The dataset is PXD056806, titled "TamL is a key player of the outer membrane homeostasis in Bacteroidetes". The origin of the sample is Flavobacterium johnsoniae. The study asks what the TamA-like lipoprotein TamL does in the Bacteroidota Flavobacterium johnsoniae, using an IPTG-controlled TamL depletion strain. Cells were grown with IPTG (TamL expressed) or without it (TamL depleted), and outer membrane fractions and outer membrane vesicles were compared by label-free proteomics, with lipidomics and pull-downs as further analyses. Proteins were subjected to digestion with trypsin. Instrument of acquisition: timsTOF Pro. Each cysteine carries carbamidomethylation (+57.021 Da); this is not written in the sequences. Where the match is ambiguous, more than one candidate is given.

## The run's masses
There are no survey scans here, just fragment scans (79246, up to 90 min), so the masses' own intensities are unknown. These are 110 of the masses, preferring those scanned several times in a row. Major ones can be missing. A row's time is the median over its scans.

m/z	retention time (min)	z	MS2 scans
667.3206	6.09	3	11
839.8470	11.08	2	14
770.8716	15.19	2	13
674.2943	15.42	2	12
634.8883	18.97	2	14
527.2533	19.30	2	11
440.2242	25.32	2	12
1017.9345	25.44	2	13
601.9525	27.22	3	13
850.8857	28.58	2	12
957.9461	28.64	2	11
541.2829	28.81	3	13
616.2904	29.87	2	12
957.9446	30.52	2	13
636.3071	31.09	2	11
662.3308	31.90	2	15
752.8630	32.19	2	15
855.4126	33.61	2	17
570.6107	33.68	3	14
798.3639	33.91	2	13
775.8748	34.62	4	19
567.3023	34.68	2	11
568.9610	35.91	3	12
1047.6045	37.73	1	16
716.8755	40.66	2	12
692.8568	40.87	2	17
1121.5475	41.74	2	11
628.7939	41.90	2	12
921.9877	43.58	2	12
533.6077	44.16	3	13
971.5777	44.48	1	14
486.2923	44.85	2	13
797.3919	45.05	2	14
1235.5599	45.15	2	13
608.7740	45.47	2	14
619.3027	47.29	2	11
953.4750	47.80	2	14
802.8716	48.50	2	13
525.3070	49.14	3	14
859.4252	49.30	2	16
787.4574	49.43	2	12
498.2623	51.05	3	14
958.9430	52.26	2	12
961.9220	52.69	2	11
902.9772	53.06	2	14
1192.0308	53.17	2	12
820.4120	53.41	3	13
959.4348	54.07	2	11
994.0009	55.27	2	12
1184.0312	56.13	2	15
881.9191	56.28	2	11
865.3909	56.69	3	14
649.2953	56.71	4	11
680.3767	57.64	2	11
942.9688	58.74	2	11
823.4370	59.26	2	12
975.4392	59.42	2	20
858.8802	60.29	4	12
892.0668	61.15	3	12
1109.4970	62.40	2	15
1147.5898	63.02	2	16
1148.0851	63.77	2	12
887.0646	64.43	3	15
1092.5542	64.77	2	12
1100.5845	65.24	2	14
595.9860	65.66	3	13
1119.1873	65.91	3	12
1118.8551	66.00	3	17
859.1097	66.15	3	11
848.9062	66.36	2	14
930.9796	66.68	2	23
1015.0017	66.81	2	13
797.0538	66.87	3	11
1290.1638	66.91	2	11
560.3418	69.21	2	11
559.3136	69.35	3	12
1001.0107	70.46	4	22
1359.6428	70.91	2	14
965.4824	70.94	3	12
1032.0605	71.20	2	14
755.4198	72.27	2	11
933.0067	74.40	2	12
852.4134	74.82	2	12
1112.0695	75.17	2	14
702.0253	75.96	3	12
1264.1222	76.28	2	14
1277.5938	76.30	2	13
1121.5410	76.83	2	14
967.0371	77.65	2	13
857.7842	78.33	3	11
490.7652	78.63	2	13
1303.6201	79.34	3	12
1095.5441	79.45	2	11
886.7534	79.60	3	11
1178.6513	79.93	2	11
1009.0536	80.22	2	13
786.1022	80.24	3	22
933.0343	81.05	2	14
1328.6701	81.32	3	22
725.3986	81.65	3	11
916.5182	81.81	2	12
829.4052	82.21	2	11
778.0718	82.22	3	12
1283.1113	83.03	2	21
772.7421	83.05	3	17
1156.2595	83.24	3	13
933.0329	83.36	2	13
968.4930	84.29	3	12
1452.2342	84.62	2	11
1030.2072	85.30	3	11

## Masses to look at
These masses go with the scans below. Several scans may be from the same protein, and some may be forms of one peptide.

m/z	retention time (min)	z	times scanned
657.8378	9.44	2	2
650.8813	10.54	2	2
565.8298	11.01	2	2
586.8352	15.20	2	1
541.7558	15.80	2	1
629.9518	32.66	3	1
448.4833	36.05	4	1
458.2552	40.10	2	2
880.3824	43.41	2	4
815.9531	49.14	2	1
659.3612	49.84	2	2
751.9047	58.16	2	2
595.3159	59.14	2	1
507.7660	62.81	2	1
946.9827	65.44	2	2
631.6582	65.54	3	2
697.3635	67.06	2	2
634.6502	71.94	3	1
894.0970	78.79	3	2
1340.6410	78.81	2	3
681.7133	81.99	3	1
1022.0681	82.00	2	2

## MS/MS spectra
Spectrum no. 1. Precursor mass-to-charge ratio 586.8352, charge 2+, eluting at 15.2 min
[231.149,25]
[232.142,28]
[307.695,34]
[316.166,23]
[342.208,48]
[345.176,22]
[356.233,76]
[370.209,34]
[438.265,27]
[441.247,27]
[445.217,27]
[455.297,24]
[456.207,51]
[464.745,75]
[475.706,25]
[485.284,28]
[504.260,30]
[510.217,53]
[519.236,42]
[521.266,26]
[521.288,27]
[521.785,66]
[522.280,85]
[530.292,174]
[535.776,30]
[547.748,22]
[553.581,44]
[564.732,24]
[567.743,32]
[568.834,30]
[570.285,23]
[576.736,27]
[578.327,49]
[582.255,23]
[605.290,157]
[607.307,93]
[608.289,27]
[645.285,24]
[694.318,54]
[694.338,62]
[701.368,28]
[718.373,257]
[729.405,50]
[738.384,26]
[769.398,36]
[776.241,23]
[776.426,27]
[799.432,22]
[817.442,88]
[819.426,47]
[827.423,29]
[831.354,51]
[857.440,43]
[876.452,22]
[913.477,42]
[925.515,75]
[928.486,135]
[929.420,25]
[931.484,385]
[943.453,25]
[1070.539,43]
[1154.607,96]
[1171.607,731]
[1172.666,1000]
Assignments: 605.29 [y5+], 718.37 [y6+], 817.44 [y7+], 931.48 [y8+], 530.29 [y9++], 356.23 [b3+], 455.30 [b4+], 925.52 [b8+], 345.18 [y3-NH3+], 799.43 [y7-H2O+], 913.48 [y8-H2O+], 521.29 [y9-H2O++], 521.79 [y9-NH3++], 578.33 [prec-NH3++], 1172.67 [prec+], 441.25 [internal NVLN]
Likeliest peptide: IKNVLNENTK 0.99

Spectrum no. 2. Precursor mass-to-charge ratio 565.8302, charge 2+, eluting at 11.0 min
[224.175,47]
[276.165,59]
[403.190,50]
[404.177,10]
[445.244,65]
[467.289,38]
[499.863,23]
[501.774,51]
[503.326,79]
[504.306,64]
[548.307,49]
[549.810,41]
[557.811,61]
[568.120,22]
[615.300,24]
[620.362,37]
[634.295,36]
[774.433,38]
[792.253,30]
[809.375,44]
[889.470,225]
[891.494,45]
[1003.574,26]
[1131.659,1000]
Assignments: 276.17 [y2+], 503.33 [y4+], 774.43 [y7+], 889.47 [y8+], 445.24 [y8++], 501.77 [y9++], 224.18 [b2-H2O+]
Likeliest peptide: KIDGVDKVTR 0.99

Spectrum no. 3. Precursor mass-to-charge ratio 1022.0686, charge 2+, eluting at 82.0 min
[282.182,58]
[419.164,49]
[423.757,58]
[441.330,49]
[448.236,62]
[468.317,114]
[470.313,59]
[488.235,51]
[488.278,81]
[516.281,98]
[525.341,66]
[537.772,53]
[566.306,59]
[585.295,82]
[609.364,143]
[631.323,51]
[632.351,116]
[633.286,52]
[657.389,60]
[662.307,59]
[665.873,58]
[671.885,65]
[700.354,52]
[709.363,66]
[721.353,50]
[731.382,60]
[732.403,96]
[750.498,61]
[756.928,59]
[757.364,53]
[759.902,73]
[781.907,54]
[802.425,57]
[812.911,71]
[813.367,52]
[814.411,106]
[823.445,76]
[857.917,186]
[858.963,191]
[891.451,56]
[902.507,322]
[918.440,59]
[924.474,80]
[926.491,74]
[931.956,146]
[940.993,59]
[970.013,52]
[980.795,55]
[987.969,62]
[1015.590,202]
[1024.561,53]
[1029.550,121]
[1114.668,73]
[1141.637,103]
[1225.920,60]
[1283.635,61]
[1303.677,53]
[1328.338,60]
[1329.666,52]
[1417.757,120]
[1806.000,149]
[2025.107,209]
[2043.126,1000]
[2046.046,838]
Assignments: 732.40 [y6+], 902.51 [y8+], 1015.59 [y9+], 1114.67 [y10+], 1417.76 [y13+], 759.90 [y14++], 525.34 [b5+], 1141.64 [b11+], 609.36 [b6-NH3+], 2043.13 [prec+]
Likeliest peptide: AIINITGMDVLGLTNQLTR 0.90

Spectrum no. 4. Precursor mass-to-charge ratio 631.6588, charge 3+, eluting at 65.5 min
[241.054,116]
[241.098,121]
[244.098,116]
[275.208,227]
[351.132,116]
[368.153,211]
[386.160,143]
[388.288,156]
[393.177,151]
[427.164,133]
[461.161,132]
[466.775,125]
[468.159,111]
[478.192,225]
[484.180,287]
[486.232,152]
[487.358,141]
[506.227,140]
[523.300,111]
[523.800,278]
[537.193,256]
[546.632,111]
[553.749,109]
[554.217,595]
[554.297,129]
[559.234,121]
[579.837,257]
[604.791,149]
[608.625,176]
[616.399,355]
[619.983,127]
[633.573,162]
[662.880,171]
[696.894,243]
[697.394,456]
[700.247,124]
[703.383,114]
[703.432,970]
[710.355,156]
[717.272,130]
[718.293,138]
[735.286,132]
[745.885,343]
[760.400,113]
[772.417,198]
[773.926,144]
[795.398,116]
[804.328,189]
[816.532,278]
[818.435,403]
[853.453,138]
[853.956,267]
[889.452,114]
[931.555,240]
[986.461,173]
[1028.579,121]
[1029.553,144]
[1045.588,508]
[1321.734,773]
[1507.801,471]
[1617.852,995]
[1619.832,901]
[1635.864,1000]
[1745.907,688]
Assignments: 275.21 [y2+], 388.29 [y3+], 487.36 [y4+], 616.40 [y5+], 703.43 [y6+], 816.53 [y7+], 931.56 [y8+], 1045.59 [y9+], 523.30 [y9++], 579.84 [y10++], 1321.73 [y11+], 696.89 [y12++], 1507.80 [y13+], 1635.86 [y14+], 818.44 [y14++], 386.16 [b3+], 735.29 [b6+], 1028.58 [y9-NH3+], 745.89 [y13-NH3++], 1617.85 [y14-H2O+], 1745.91 [y15-H2O+], 368.15 [b3-H2O+], 554.22 [b5-H2O+], 717.27 [b6-H2O+], 478.19 [internal QDAY], 506.23 [internal YIND]
Likeliest peptide: EQQDAYINDISEVIKK 0.99

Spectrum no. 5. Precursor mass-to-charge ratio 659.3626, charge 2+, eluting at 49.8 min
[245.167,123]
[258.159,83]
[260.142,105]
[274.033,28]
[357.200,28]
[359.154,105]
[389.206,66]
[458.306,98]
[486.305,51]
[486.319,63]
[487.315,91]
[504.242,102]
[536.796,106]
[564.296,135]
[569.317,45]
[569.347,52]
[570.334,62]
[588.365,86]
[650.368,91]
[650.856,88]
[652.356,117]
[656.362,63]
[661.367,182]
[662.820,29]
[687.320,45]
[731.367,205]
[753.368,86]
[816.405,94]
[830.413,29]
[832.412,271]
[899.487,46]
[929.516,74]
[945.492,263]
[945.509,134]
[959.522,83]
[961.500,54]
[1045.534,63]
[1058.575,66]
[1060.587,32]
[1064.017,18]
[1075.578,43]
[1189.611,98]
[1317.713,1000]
Assignments: 504.24 [y4+], 731.37 [y6+], 832.41 [y7+], 945.49 [y8+], 1058.58 [y9+], 1189.61 [y10+], 260.14 [b2+], 486.31 [b4+], 929.52 [b8+], 569.35 [b5-H2O+], 570.33 [b5-NH3+], 650.37 [prec-H2O++], 650.86 [prec-NH3++], 1317.71 [prec+]
Likeliest peptide: KMILTLNDDVR 0.99

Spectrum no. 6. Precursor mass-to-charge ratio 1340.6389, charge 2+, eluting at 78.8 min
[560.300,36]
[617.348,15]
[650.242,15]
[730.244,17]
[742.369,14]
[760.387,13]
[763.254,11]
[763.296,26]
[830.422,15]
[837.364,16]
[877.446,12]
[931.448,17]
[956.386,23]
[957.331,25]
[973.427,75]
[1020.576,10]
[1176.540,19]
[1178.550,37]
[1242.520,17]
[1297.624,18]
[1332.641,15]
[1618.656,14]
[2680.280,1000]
Assignments: 560.30 [y5+], 1020.58 [y9+], 1176.54 [y21++], 763.30 [b6+], 973.43 [b8+], 1242.52 [b11+], 956.39 [b8-NH3+], 2680.28 [prec+]
Likeliest peptide: LSQCCNPIPGDDVFGFVTINEGIK 0.90

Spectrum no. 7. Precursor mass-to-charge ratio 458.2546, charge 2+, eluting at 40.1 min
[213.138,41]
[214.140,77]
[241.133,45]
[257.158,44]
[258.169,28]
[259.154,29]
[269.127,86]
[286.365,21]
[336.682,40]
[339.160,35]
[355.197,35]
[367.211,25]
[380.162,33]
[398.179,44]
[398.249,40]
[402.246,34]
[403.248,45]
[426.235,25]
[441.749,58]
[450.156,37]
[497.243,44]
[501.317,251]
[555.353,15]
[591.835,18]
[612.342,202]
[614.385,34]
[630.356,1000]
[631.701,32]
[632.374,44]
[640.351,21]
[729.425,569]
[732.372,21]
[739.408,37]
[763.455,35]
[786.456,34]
Assignments: 402.25 [y3+], 501.32 [y4+], 630.36 [y5+], 729.43 [y6+], 257.16 [y2-NH3+], 612.34 [y5-H2O+]
Likeliest peptide: WVEVQVR 0.99

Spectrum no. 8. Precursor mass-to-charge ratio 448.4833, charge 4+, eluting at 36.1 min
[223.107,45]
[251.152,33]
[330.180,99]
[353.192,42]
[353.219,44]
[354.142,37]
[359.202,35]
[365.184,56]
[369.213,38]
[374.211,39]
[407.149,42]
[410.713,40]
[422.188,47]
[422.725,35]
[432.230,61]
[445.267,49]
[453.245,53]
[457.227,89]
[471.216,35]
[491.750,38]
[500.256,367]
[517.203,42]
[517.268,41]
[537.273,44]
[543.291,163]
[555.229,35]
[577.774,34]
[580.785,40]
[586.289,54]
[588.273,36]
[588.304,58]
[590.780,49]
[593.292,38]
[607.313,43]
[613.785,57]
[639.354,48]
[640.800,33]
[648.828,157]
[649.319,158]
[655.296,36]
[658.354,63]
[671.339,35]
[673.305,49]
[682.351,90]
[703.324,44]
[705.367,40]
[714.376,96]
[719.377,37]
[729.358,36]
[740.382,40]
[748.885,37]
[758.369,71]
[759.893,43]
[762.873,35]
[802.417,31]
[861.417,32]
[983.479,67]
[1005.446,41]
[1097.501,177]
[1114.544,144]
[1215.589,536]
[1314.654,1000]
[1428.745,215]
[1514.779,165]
Assignments: 359.20 [y3+], 543.29 [y5+], 500.26 [y8++], 1114.54 [y9+], 1215.59 [y10+], 1314.65 [y11+], 714.38 [y12++], 1514.78 [y13+], 422.73 [y7-H2O++], 491.75 [y8-NH3++], 1097.50 [y9-NH3+], 648.83 [y11-H2O++], 649.32 [y11-NH3++], 705.37 [y12-H2O++], 748.89 [y13-H2O++], 354.14 [internal TDH], 517.20 [internal TDHY]
Likeliest peptide: IYSIVTDHYRPSPSR 0.99

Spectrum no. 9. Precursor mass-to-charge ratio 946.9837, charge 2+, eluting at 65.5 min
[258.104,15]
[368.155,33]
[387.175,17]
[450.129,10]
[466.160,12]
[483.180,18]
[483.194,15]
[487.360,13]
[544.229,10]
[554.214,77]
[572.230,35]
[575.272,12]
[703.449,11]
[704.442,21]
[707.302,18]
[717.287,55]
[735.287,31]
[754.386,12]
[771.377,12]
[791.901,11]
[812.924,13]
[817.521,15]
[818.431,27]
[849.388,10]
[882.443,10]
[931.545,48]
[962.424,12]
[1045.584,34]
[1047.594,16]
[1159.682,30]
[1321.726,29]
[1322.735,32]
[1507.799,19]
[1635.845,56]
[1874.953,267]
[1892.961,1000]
The same neutral mass as scan 4, in a different charge state and at about the same time. Recurring here: scan 4's b6+, y4+, y8+, y9+, y11+, y13+, y14+ and y14++.
Assignments: 487.36 [y4+], 703.45 [y6+], 931.55 [y8+], 1045.58 [y9+], 1321.73 [y11+], 1507.80 [y13+], 1635.85 [y14+], 818.43 [y14++], 258.10 [b2+], 572.23 [b5+], 735.29 [b6+], 962.42 [b8+], 368.16 [b3-H2O+], 483.18 [b4-H2O+], 554.21 [b5-H2O+], 717.29 [b6-H2O+], 707.30 [a6+], 1892.96 [prec+], 1322.74 [y11+ 13C]
Likeliest peptide: EQQDAYINDISEVIKK 0.99

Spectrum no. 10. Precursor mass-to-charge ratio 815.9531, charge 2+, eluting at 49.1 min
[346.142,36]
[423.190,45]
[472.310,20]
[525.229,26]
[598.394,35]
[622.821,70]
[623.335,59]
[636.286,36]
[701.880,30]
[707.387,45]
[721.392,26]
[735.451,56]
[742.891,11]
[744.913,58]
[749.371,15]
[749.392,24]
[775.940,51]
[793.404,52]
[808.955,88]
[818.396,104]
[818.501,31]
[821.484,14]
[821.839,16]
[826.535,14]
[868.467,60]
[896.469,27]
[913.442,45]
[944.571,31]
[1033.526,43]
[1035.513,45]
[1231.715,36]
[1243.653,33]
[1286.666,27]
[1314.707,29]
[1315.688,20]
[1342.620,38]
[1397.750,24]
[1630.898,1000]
Assignments: 598.39 [y6+], 735.45 [y7+], 636.29 [b6+], 749.39 [b7+], 896.47 [b8+], 1033.53 [b9+], 1243.65 [b11+], 1314.71 [b12+], 707.39 [b13++], 742.89 [b14++], 1397.75 [y13-H2O+], 721.39 [a7+], 1630.90 [prec+]
Likeliest peptide: KSGEAYIFHPIAVAK 0.90

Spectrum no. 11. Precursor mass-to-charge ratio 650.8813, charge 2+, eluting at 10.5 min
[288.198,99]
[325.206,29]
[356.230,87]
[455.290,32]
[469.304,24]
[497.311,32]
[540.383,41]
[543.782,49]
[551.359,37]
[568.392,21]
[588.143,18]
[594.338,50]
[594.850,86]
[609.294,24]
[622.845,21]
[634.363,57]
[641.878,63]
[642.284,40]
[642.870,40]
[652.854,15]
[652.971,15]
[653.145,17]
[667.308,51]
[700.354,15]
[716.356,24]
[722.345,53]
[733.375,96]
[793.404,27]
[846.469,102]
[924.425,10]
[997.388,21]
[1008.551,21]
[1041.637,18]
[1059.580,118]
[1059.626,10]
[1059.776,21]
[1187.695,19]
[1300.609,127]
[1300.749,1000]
Compared with scan 1, the neutral mass is about 128.09 Da heavier. Recurring here: that scan's b3+ and b4+. Shifted by that mass, divided by the ion's charge: that scan's y5+ to 733.38 (y6+ here), y6+ to 846.47 (y7+ here), y8+ to 1059.58 (y9+ here), y9++ to 594.34 (y10++ here).
Assignments: 733.38 [y6+], 846.47 [y7+], 1059.58 [y9+], 1187.70 [y10+], 594.34 [y10++], 356.23 [b3+], 455.29 [b4+], 568.39 [b5+], 716.36 [y6-NH3+], 551.36 [b5-NH3+], 1008.55 [b9-H2O+], 641.88 [prec-H2O++]
Likeliest peptide: IKNVLNENTKK 0.99

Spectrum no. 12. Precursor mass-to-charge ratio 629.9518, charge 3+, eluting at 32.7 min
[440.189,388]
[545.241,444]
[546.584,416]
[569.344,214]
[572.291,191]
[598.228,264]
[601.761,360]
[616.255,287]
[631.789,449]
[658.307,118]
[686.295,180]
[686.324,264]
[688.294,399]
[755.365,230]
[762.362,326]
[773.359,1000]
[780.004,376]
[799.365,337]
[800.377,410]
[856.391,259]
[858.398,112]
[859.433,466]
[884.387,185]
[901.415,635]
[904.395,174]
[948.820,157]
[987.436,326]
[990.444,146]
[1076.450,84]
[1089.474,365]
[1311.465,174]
Assignments: 572.29 [y4+], 686.32 [y5+], 773.36 [y6+], 901.42 [y7+], 1089.47 [y9+], 545.24 [y9++], 686.30 [b6+], 799.37 [b7+], 856.39 [b8+], 987.44 [b9+], 601.76 [b11++], 884.39 [y7-NH3+], 598.23 [b5-NH3+]
Likeliest peptide: KDCPNAIGMQSNYAYR 0.90

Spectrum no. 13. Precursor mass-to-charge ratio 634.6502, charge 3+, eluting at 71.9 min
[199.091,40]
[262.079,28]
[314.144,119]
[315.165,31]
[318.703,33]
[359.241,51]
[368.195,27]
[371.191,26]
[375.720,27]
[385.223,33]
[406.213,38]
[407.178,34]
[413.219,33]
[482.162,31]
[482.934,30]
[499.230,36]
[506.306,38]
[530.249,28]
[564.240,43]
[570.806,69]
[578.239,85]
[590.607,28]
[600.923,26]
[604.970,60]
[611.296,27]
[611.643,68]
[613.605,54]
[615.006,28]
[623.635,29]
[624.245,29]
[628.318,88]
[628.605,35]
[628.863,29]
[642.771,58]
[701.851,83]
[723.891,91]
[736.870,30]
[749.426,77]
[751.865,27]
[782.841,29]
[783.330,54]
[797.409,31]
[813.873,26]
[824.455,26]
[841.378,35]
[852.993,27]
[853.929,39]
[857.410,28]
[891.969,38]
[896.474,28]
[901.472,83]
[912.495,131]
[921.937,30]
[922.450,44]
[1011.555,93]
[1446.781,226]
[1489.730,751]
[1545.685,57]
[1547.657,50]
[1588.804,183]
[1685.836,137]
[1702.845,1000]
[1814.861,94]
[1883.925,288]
Assignments: 359.24 [y3+], 506.31 [y4+], 749.43 [y6+], 912.50 [y7+], 1011.56 [y8+], 570.81 [y9++], 628.32 [y10++], 701.85 [y11++], 1489.73 [y12+], 1588.80 [y13+], 1702.85 [y14+], 314.14 [b3+], 413.22 [b4+], 736.87 [y12-NH3++], 1685.84 [y14-NH3+]
Likeliest peptide: AQNVSFDEVYDKFALR 0.99

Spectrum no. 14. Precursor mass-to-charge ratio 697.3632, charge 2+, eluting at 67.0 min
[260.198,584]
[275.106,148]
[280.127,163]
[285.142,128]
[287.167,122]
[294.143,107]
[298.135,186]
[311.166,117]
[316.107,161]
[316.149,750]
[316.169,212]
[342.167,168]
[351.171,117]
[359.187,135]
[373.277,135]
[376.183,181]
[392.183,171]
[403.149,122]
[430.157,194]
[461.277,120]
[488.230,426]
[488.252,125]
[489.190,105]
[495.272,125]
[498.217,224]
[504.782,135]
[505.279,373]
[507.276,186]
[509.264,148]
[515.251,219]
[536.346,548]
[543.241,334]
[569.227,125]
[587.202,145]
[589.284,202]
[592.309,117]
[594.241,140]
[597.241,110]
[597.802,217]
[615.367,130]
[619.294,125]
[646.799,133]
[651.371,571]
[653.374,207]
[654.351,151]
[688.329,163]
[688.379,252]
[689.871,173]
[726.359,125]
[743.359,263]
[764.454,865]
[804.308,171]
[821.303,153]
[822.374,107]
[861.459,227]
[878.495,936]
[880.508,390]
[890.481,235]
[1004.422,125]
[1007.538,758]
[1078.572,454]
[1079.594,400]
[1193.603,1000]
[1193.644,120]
Assignments: 260.20 [y2+], 373.28 [y3+], 536.35 [y4+], 651.37 [y5+], 764.45 [y6+], 878.50 [y7+], 1007.54 [y8+], 1078.57 [y9+], 1193.60 [y10+], 316.15 [b3+], 743.36 [b7+], 861.46 [y7-NH3+], 495.27 [y8-H2O++], 298.14 [b3-H2O+], 498.22 [b5-H2O+], 1004.42 [b9-NH3+], 392.18 [internal IDY], 430.16 [internal DAEN]
Likeliest peptide: SLDAENIDYIIK 0.99

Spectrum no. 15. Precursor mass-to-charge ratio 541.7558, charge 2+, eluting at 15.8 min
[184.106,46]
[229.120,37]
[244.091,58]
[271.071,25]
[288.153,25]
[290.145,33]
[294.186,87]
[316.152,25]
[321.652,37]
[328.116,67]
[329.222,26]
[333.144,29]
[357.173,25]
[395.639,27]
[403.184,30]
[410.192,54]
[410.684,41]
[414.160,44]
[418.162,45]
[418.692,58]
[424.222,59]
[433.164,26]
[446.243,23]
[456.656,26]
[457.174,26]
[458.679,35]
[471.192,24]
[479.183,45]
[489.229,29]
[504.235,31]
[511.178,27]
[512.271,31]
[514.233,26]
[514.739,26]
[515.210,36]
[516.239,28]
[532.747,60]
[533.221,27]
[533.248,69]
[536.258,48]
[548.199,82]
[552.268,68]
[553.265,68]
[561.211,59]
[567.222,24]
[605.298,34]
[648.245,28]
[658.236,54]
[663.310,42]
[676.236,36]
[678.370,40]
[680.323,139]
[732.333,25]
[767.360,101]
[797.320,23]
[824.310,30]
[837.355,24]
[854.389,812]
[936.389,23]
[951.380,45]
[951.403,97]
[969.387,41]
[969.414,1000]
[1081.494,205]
Assignments: 294.19 [y2+], 552.27 [y4+], 680.32 [y5+], 767.36 [y6+], 854.39 [y7+], 969.41 [y8+], 229.12 [b2+], 316.15 [b3+], 403.18 [b4+], 936.39 [b8+], 663.31 [y5-NH3+], 837.36 [y7-NH3+], 418.69 [y7-H2O++], 951.40 [y8-H2O+], 288.15 [a3+], 532.75 [prec-H2O++], 533.25 [prec-NH3++], 418.16 [internal DSSQ]
Likeliest peptide: IDSSQEEFK 0.99

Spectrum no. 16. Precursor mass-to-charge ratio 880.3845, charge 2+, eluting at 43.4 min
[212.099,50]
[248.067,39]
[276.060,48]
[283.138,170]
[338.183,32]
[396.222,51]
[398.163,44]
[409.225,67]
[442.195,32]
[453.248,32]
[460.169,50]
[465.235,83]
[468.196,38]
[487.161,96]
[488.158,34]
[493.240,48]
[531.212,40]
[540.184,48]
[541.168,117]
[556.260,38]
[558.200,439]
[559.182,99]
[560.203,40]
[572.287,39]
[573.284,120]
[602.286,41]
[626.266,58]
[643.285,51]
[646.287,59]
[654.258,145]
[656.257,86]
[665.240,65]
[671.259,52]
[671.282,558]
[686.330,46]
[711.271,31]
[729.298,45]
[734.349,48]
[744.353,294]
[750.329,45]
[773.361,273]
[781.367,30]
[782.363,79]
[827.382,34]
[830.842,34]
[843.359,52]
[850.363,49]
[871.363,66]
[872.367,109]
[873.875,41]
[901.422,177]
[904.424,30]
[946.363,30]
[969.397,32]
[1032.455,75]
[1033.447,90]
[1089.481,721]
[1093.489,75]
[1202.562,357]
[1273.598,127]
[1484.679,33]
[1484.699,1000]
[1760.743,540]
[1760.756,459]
Compared with scan 12, the neutral mass is about 128.08 Da lighter. Recurring here: that scan's y4+, y5+, y6+, y7+ and y9+. Moved by the same mass: that scan's b7+ to 671.28 (b6+ here).
Assignments: 338.18 [y2+], 409.23 [y3+], 572.29 [y4+], 686.33 [y5+], 773.36 [y6+], 901.42 [y7+], 1032.46 [y8+], 1089.48 [y9+], 1202.56 [y10+], 1273.60 [y11+], 1484.70 [y13+], 276.06 [b2+], 487.16 [b4+], 558.20 [b5+], 671.28 [b6+], 734.35 [y13-NH3++], 540.18 [b5-H2O+], 541.17 [b5-NH3+], 654.26 [b6-NH3+], 711.27 [b7-NH3+], 969.40 [b9-H2O+], 248.07 [a2+], 643.29 [a6+], 871.36 [prec-H2O++], 396.22 [internal PNAI], 453.25 [internal PNAIG]
Likeliest peptide: DCPNAIGMQSNYAYR 0.99

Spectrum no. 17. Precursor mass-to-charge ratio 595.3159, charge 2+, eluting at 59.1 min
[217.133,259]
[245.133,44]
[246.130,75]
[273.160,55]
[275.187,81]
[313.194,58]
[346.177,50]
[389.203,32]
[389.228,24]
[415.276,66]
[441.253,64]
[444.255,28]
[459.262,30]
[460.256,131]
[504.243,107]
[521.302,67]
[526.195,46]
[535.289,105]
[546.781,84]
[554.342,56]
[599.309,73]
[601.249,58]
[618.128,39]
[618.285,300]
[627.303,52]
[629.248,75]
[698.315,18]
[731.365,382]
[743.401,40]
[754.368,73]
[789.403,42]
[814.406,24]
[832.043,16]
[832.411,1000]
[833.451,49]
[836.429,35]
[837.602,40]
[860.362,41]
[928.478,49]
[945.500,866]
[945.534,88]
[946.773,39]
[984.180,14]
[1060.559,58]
Relative to scan 5, the neutral mass is about 128.09 Da lighter. The peaks in common include that scan's y4+, y6+, y7+ and y8+.
Assignments: 504.24 [y4+], 618.29 [y5+], 731.37 [y6+], 832.41 [y7+], 945.50 [y8+], 245.13 [b2+], 459.26 [b4+], 601.25 [y5-NH3+], 814.41 [y7-H2O+], 928.48 [y8-NH3+], 441.25 [b4-H2O+], 554.34 [b5-H2O+], 217.13 [a2+]
Likeliest peptide: MILTLNDDVR 0.99

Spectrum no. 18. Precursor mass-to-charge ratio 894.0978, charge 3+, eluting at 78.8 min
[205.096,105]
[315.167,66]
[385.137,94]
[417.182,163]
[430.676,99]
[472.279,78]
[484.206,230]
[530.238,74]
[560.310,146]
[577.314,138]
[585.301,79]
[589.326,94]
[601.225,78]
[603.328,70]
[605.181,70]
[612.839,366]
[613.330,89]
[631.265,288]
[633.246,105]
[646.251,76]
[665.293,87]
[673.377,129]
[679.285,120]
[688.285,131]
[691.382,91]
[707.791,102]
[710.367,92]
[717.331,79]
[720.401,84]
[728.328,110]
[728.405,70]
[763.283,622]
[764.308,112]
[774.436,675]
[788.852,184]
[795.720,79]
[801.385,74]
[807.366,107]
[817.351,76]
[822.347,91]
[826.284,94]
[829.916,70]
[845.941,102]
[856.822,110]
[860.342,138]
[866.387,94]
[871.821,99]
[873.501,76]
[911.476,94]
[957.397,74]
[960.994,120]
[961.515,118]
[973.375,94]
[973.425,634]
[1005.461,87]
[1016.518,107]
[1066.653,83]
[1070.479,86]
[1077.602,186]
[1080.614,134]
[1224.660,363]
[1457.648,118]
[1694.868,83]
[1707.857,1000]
Same neutral mass as scan 6, in a different charge state and at about the same time. Recurring here: scan 6's b6+, b8+ and y5+.
Assignments: 560.31 [y5+], 673.38 [y6+], 774.44 [y7+], 873.50 [y8+], 1077.60 [y10+], 1224.66 [y11+], 612.84 [y11++], 1707.86 [y16+], 1016.52 [y19++], 763.28 [b6+], 860.34 [b7+], 973.43 [b8+], 1070.48 [b9+], 205.10 [internal FG], 385.14 [internal PGDD], 484.21 [internal PGDDV]
Likeliest peptide: LSQCCNPIPGDDVFGFVTINEGIK 0.90

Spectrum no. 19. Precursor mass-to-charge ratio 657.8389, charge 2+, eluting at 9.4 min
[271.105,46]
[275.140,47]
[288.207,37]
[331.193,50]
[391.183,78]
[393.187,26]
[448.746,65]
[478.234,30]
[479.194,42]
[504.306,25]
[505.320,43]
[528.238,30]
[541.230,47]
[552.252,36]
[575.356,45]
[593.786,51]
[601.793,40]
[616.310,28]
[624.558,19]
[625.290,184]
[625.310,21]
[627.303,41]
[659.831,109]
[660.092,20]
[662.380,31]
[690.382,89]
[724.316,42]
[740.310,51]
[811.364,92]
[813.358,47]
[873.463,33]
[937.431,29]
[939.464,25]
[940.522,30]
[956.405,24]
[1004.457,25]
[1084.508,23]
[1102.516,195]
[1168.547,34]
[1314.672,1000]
Assignments: 391.18 [y3+], 528.24 [y4+], 625.29 [y5+], 740.31 [y6+], 811.36 [y7+], 939.46 [y8+], 1102.52 [y9+], 575.36 [b5+], 690.38 [b6+], 1168.55 [b10+], 1084.51 [y9-H2O+], 1314.67 [prec+]
Likeliest peptide: IVYKADPHDEK 0.99

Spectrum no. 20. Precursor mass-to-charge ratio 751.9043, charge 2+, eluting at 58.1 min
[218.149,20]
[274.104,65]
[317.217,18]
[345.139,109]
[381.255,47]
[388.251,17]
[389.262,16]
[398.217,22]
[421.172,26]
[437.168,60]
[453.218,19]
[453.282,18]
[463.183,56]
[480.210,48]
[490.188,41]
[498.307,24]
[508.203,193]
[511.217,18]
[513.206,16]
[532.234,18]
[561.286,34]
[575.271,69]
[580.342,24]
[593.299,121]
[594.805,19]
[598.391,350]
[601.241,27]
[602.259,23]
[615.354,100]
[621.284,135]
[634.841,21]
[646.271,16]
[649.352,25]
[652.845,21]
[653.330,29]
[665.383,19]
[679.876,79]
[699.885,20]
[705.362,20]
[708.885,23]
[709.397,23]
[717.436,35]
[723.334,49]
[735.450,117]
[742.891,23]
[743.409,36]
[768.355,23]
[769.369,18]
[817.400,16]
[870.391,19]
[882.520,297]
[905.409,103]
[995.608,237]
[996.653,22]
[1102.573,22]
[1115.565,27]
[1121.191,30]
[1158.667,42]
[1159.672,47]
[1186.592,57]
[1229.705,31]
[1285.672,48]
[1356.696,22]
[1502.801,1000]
Compared with scan 10, the neutral mass is about 128.10 Da lighter. The peaks in common include that scan's y6+ and y7+. Shifted by that mass: that scan's b7+ to 621.28 (b6+ here), b8+ to 768.36 (b7+ here), b9+ to 905.41 (b8+ here), b11+ to 1115.57 (b10+ here), b12+ to 1186.59 (b11+ here).
Assignments: 218.15 [y2+], 317.22 [y3+], 388.25 [y4+], 598.39 [y6+], 735.45 [y7+], 882.52 [y8+], 995.61 [y9+], 498.31 [y9++], 1158.67 [y10+], 1229.71 [y11+], 615.35 [y11++], 679.88 [y12++], 274.10 [b3+], 345.14 [b4+], 508.20 [b5+], 621.28 [b6+], 768.36 [b7+], 905.41 [b8+], 453.22 [b8++], 1115.57 [b10+], 1186.59 [b11+], 1285.67 [b12+], 1356.70 [b13+], 699.89 [y13-NH3++], 490.19 [b5-H2O+], 480.21 [a5+], 742.89 [prec-H2O++], 1502.80 [prec+], 398.22 [internal IFH], 421.17 [internal GEAY], 1159.67 [y10+ 13C]
Likeliest peptide: SGEAYIFHPIAVAK 0.99

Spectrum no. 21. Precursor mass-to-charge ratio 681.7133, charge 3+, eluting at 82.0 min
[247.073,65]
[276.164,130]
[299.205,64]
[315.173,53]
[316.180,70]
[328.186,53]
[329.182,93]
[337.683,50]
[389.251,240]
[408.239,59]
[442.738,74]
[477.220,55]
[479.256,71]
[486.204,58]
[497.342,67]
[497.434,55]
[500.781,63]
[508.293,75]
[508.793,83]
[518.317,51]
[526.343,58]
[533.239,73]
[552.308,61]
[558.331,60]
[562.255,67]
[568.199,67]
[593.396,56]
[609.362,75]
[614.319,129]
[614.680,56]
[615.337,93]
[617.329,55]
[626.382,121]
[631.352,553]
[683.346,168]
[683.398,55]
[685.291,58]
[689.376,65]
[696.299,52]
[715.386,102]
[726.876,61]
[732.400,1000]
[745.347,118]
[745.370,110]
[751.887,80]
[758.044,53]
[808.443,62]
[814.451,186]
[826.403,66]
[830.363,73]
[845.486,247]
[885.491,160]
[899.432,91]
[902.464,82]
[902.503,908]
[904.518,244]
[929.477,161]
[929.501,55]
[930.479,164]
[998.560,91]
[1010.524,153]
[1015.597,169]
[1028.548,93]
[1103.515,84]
Same neutral mass as scan 3, in a different charge state and at about the same time. Shared peaks include that scan's y6+, y8+ and y9+.
Assignments: 276.16 [y2+], 389.25 [y3+], 631.35 [y5+], 316.18 [y5++], 732.40 [y6+], 845.49 [y7+], 902.50 [y8+], 1015.60 [y9+], 508.29 [y9++], 615.34 [y11++], 626.38 [b6+], 683.40 [b7+], 814.45 [b8+], 929.48 [b9+], 1028.55 [b10+], 614.32 [y5-NH3+], 715.39 [y6-NH3+], 885.49 [y8-NH3+], 998.56 [y9-NH3+], 609.36 [b6-NH3+], 1010.52 [b10-H2O+], 247.07 [internal MD], 328.19 [internal DVL], 329.18 [internal NIT], 508.79 [y9++ 13C], 930.48 [b9+ 13C]
Likeliest peptide: AIINITGMDVLGLTNQLTR 0.99

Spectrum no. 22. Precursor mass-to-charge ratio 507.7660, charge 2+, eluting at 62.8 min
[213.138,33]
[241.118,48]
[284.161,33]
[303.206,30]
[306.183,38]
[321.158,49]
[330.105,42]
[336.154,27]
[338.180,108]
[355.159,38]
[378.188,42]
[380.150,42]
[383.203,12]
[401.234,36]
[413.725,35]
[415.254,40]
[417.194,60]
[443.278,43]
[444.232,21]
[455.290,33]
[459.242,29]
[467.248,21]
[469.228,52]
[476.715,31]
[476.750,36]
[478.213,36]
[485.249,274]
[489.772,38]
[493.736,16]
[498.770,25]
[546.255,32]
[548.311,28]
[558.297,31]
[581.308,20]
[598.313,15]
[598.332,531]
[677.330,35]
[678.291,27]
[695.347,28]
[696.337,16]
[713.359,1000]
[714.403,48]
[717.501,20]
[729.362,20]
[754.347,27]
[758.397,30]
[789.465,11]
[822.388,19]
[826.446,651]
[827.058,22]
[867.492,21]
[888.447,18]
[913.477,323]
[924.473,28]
Assignments: 338.18 [y2+], 485.25 [y3+], 598.33 [y4+], 713.36 [y5+], 826.45 [y6+], 413.73 [y6++], 913.48 [y7+], 417.19 [b4+], 321.16 [y2-NH3+], 581.31 [y4-NH3+], 695.35 [y5-H2O+], 696.34 [y5-NH3+], 284.16 [b3-H2O+]
Likeliest peptide: TSLDLFYR 0.99

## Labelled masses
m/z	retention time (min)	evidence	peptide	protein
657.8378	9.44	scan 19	IVYKADPHDEK	GTP pyrophosphokinase (A0A1M5PTW2)
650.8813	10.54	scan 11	IKNVLNENTKK	GTP pyrophosphokinase (A0A1M5PTW2)
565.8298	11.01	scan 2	KIDGVDKVTR	GTP pyrophosphokinase (A0A1M5PTW2)
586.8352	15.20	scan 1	IKNVLNENTK	GTP pyrophosphokinase (A0A1M5PTW2)
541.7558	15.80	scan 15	IDSSQEEFK	GTP pyrophosphokinase (A0A1M5PTW2)
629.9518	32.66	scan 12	KDCPNAIGMQSNYAYR	GTP pyrophosphokinase (A0A1M5PTW2)
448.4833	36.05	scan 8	IYSIVTDHYRPSPSR	GTP pyrophosphokinase (A0A1M5PTW2)
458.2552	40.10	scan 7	WVEVQVR	GTP pyrophosphokinase (A0A1M5PTW2)
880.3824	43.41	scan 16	DCPNAIGMQSNYAYR	GTP pyrophosphokinase (A0A1M5PTW2)
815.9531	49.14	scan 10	KSGEAYIFHPIAVAK	GTP pyrophosphokinase (A0A1M5PTW2)
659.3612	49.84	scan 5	KMILTLNDDVR	GTP pyrophosphokinase (A0A1M5PTW2)
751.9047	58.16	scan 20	SGEAYIFHPIAVAK	GTP pyrophosphokinase (A0A1M5PTW2)
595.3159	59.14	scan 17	MILTLNDDVR	GTP pyrophosphokinase (A0A1M5PTW2)
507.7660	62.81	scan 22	TSLDLFYR	GTP pyrophosphokinase (A0A1M5PTW2)
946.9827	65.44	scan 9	EQQDAYINDISEVIKK	GTP pyrophosphokinase (A0A1M5PTW2)
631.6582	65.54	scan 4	EQQDAYINDISEVIKK	GTP pyrophosphokinase (A0A1M5PTW2)
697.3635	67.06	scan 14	SLDAENIDYIIK	GTP pyrophosphokinase (A0A1M5PTW2)
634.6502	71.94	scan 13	AQNVSFDEVYDKFALR	GTP pyrophosphokinase (A0A1M5PTW2)
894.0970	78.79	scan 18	LSQCCNPIPGDDVFGFVTINEGIK	GTP pyrophosphokinase (A0A1M5PTW2)
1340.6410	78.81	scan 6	LSQCCNPIPGDDVFGFVTINEGIK	GTP pyrophosphokinase (A0A1M5PTW2)
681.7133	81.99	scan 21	AIINITGMDVLGLTNQLTR	GTP pyrophosphokinase (A0A1M5PTW2)
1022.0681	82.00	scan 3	AIINITGMDVLGLTNQLTR	GTP pyrophosphokinase (A0A1M5PTW2)

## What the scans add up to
- Scans 1, 2, 3, 4, 5, 6, 7, 8, 9, 10, 11, 12, 13, 14, 15, 16, 17, 18, 19, 20, 21 and 22: 19 peptides of GTP pyrophosphokinase (SAMN05444388_10639, A0A1M5PTW2). These scans cover residues 53-67, 135-145, 221-248, 263-289, 295-309, 336-342, 486-496, 532-539, 606-629, 633-648, 655-682 and 727-736 of its 740 residues.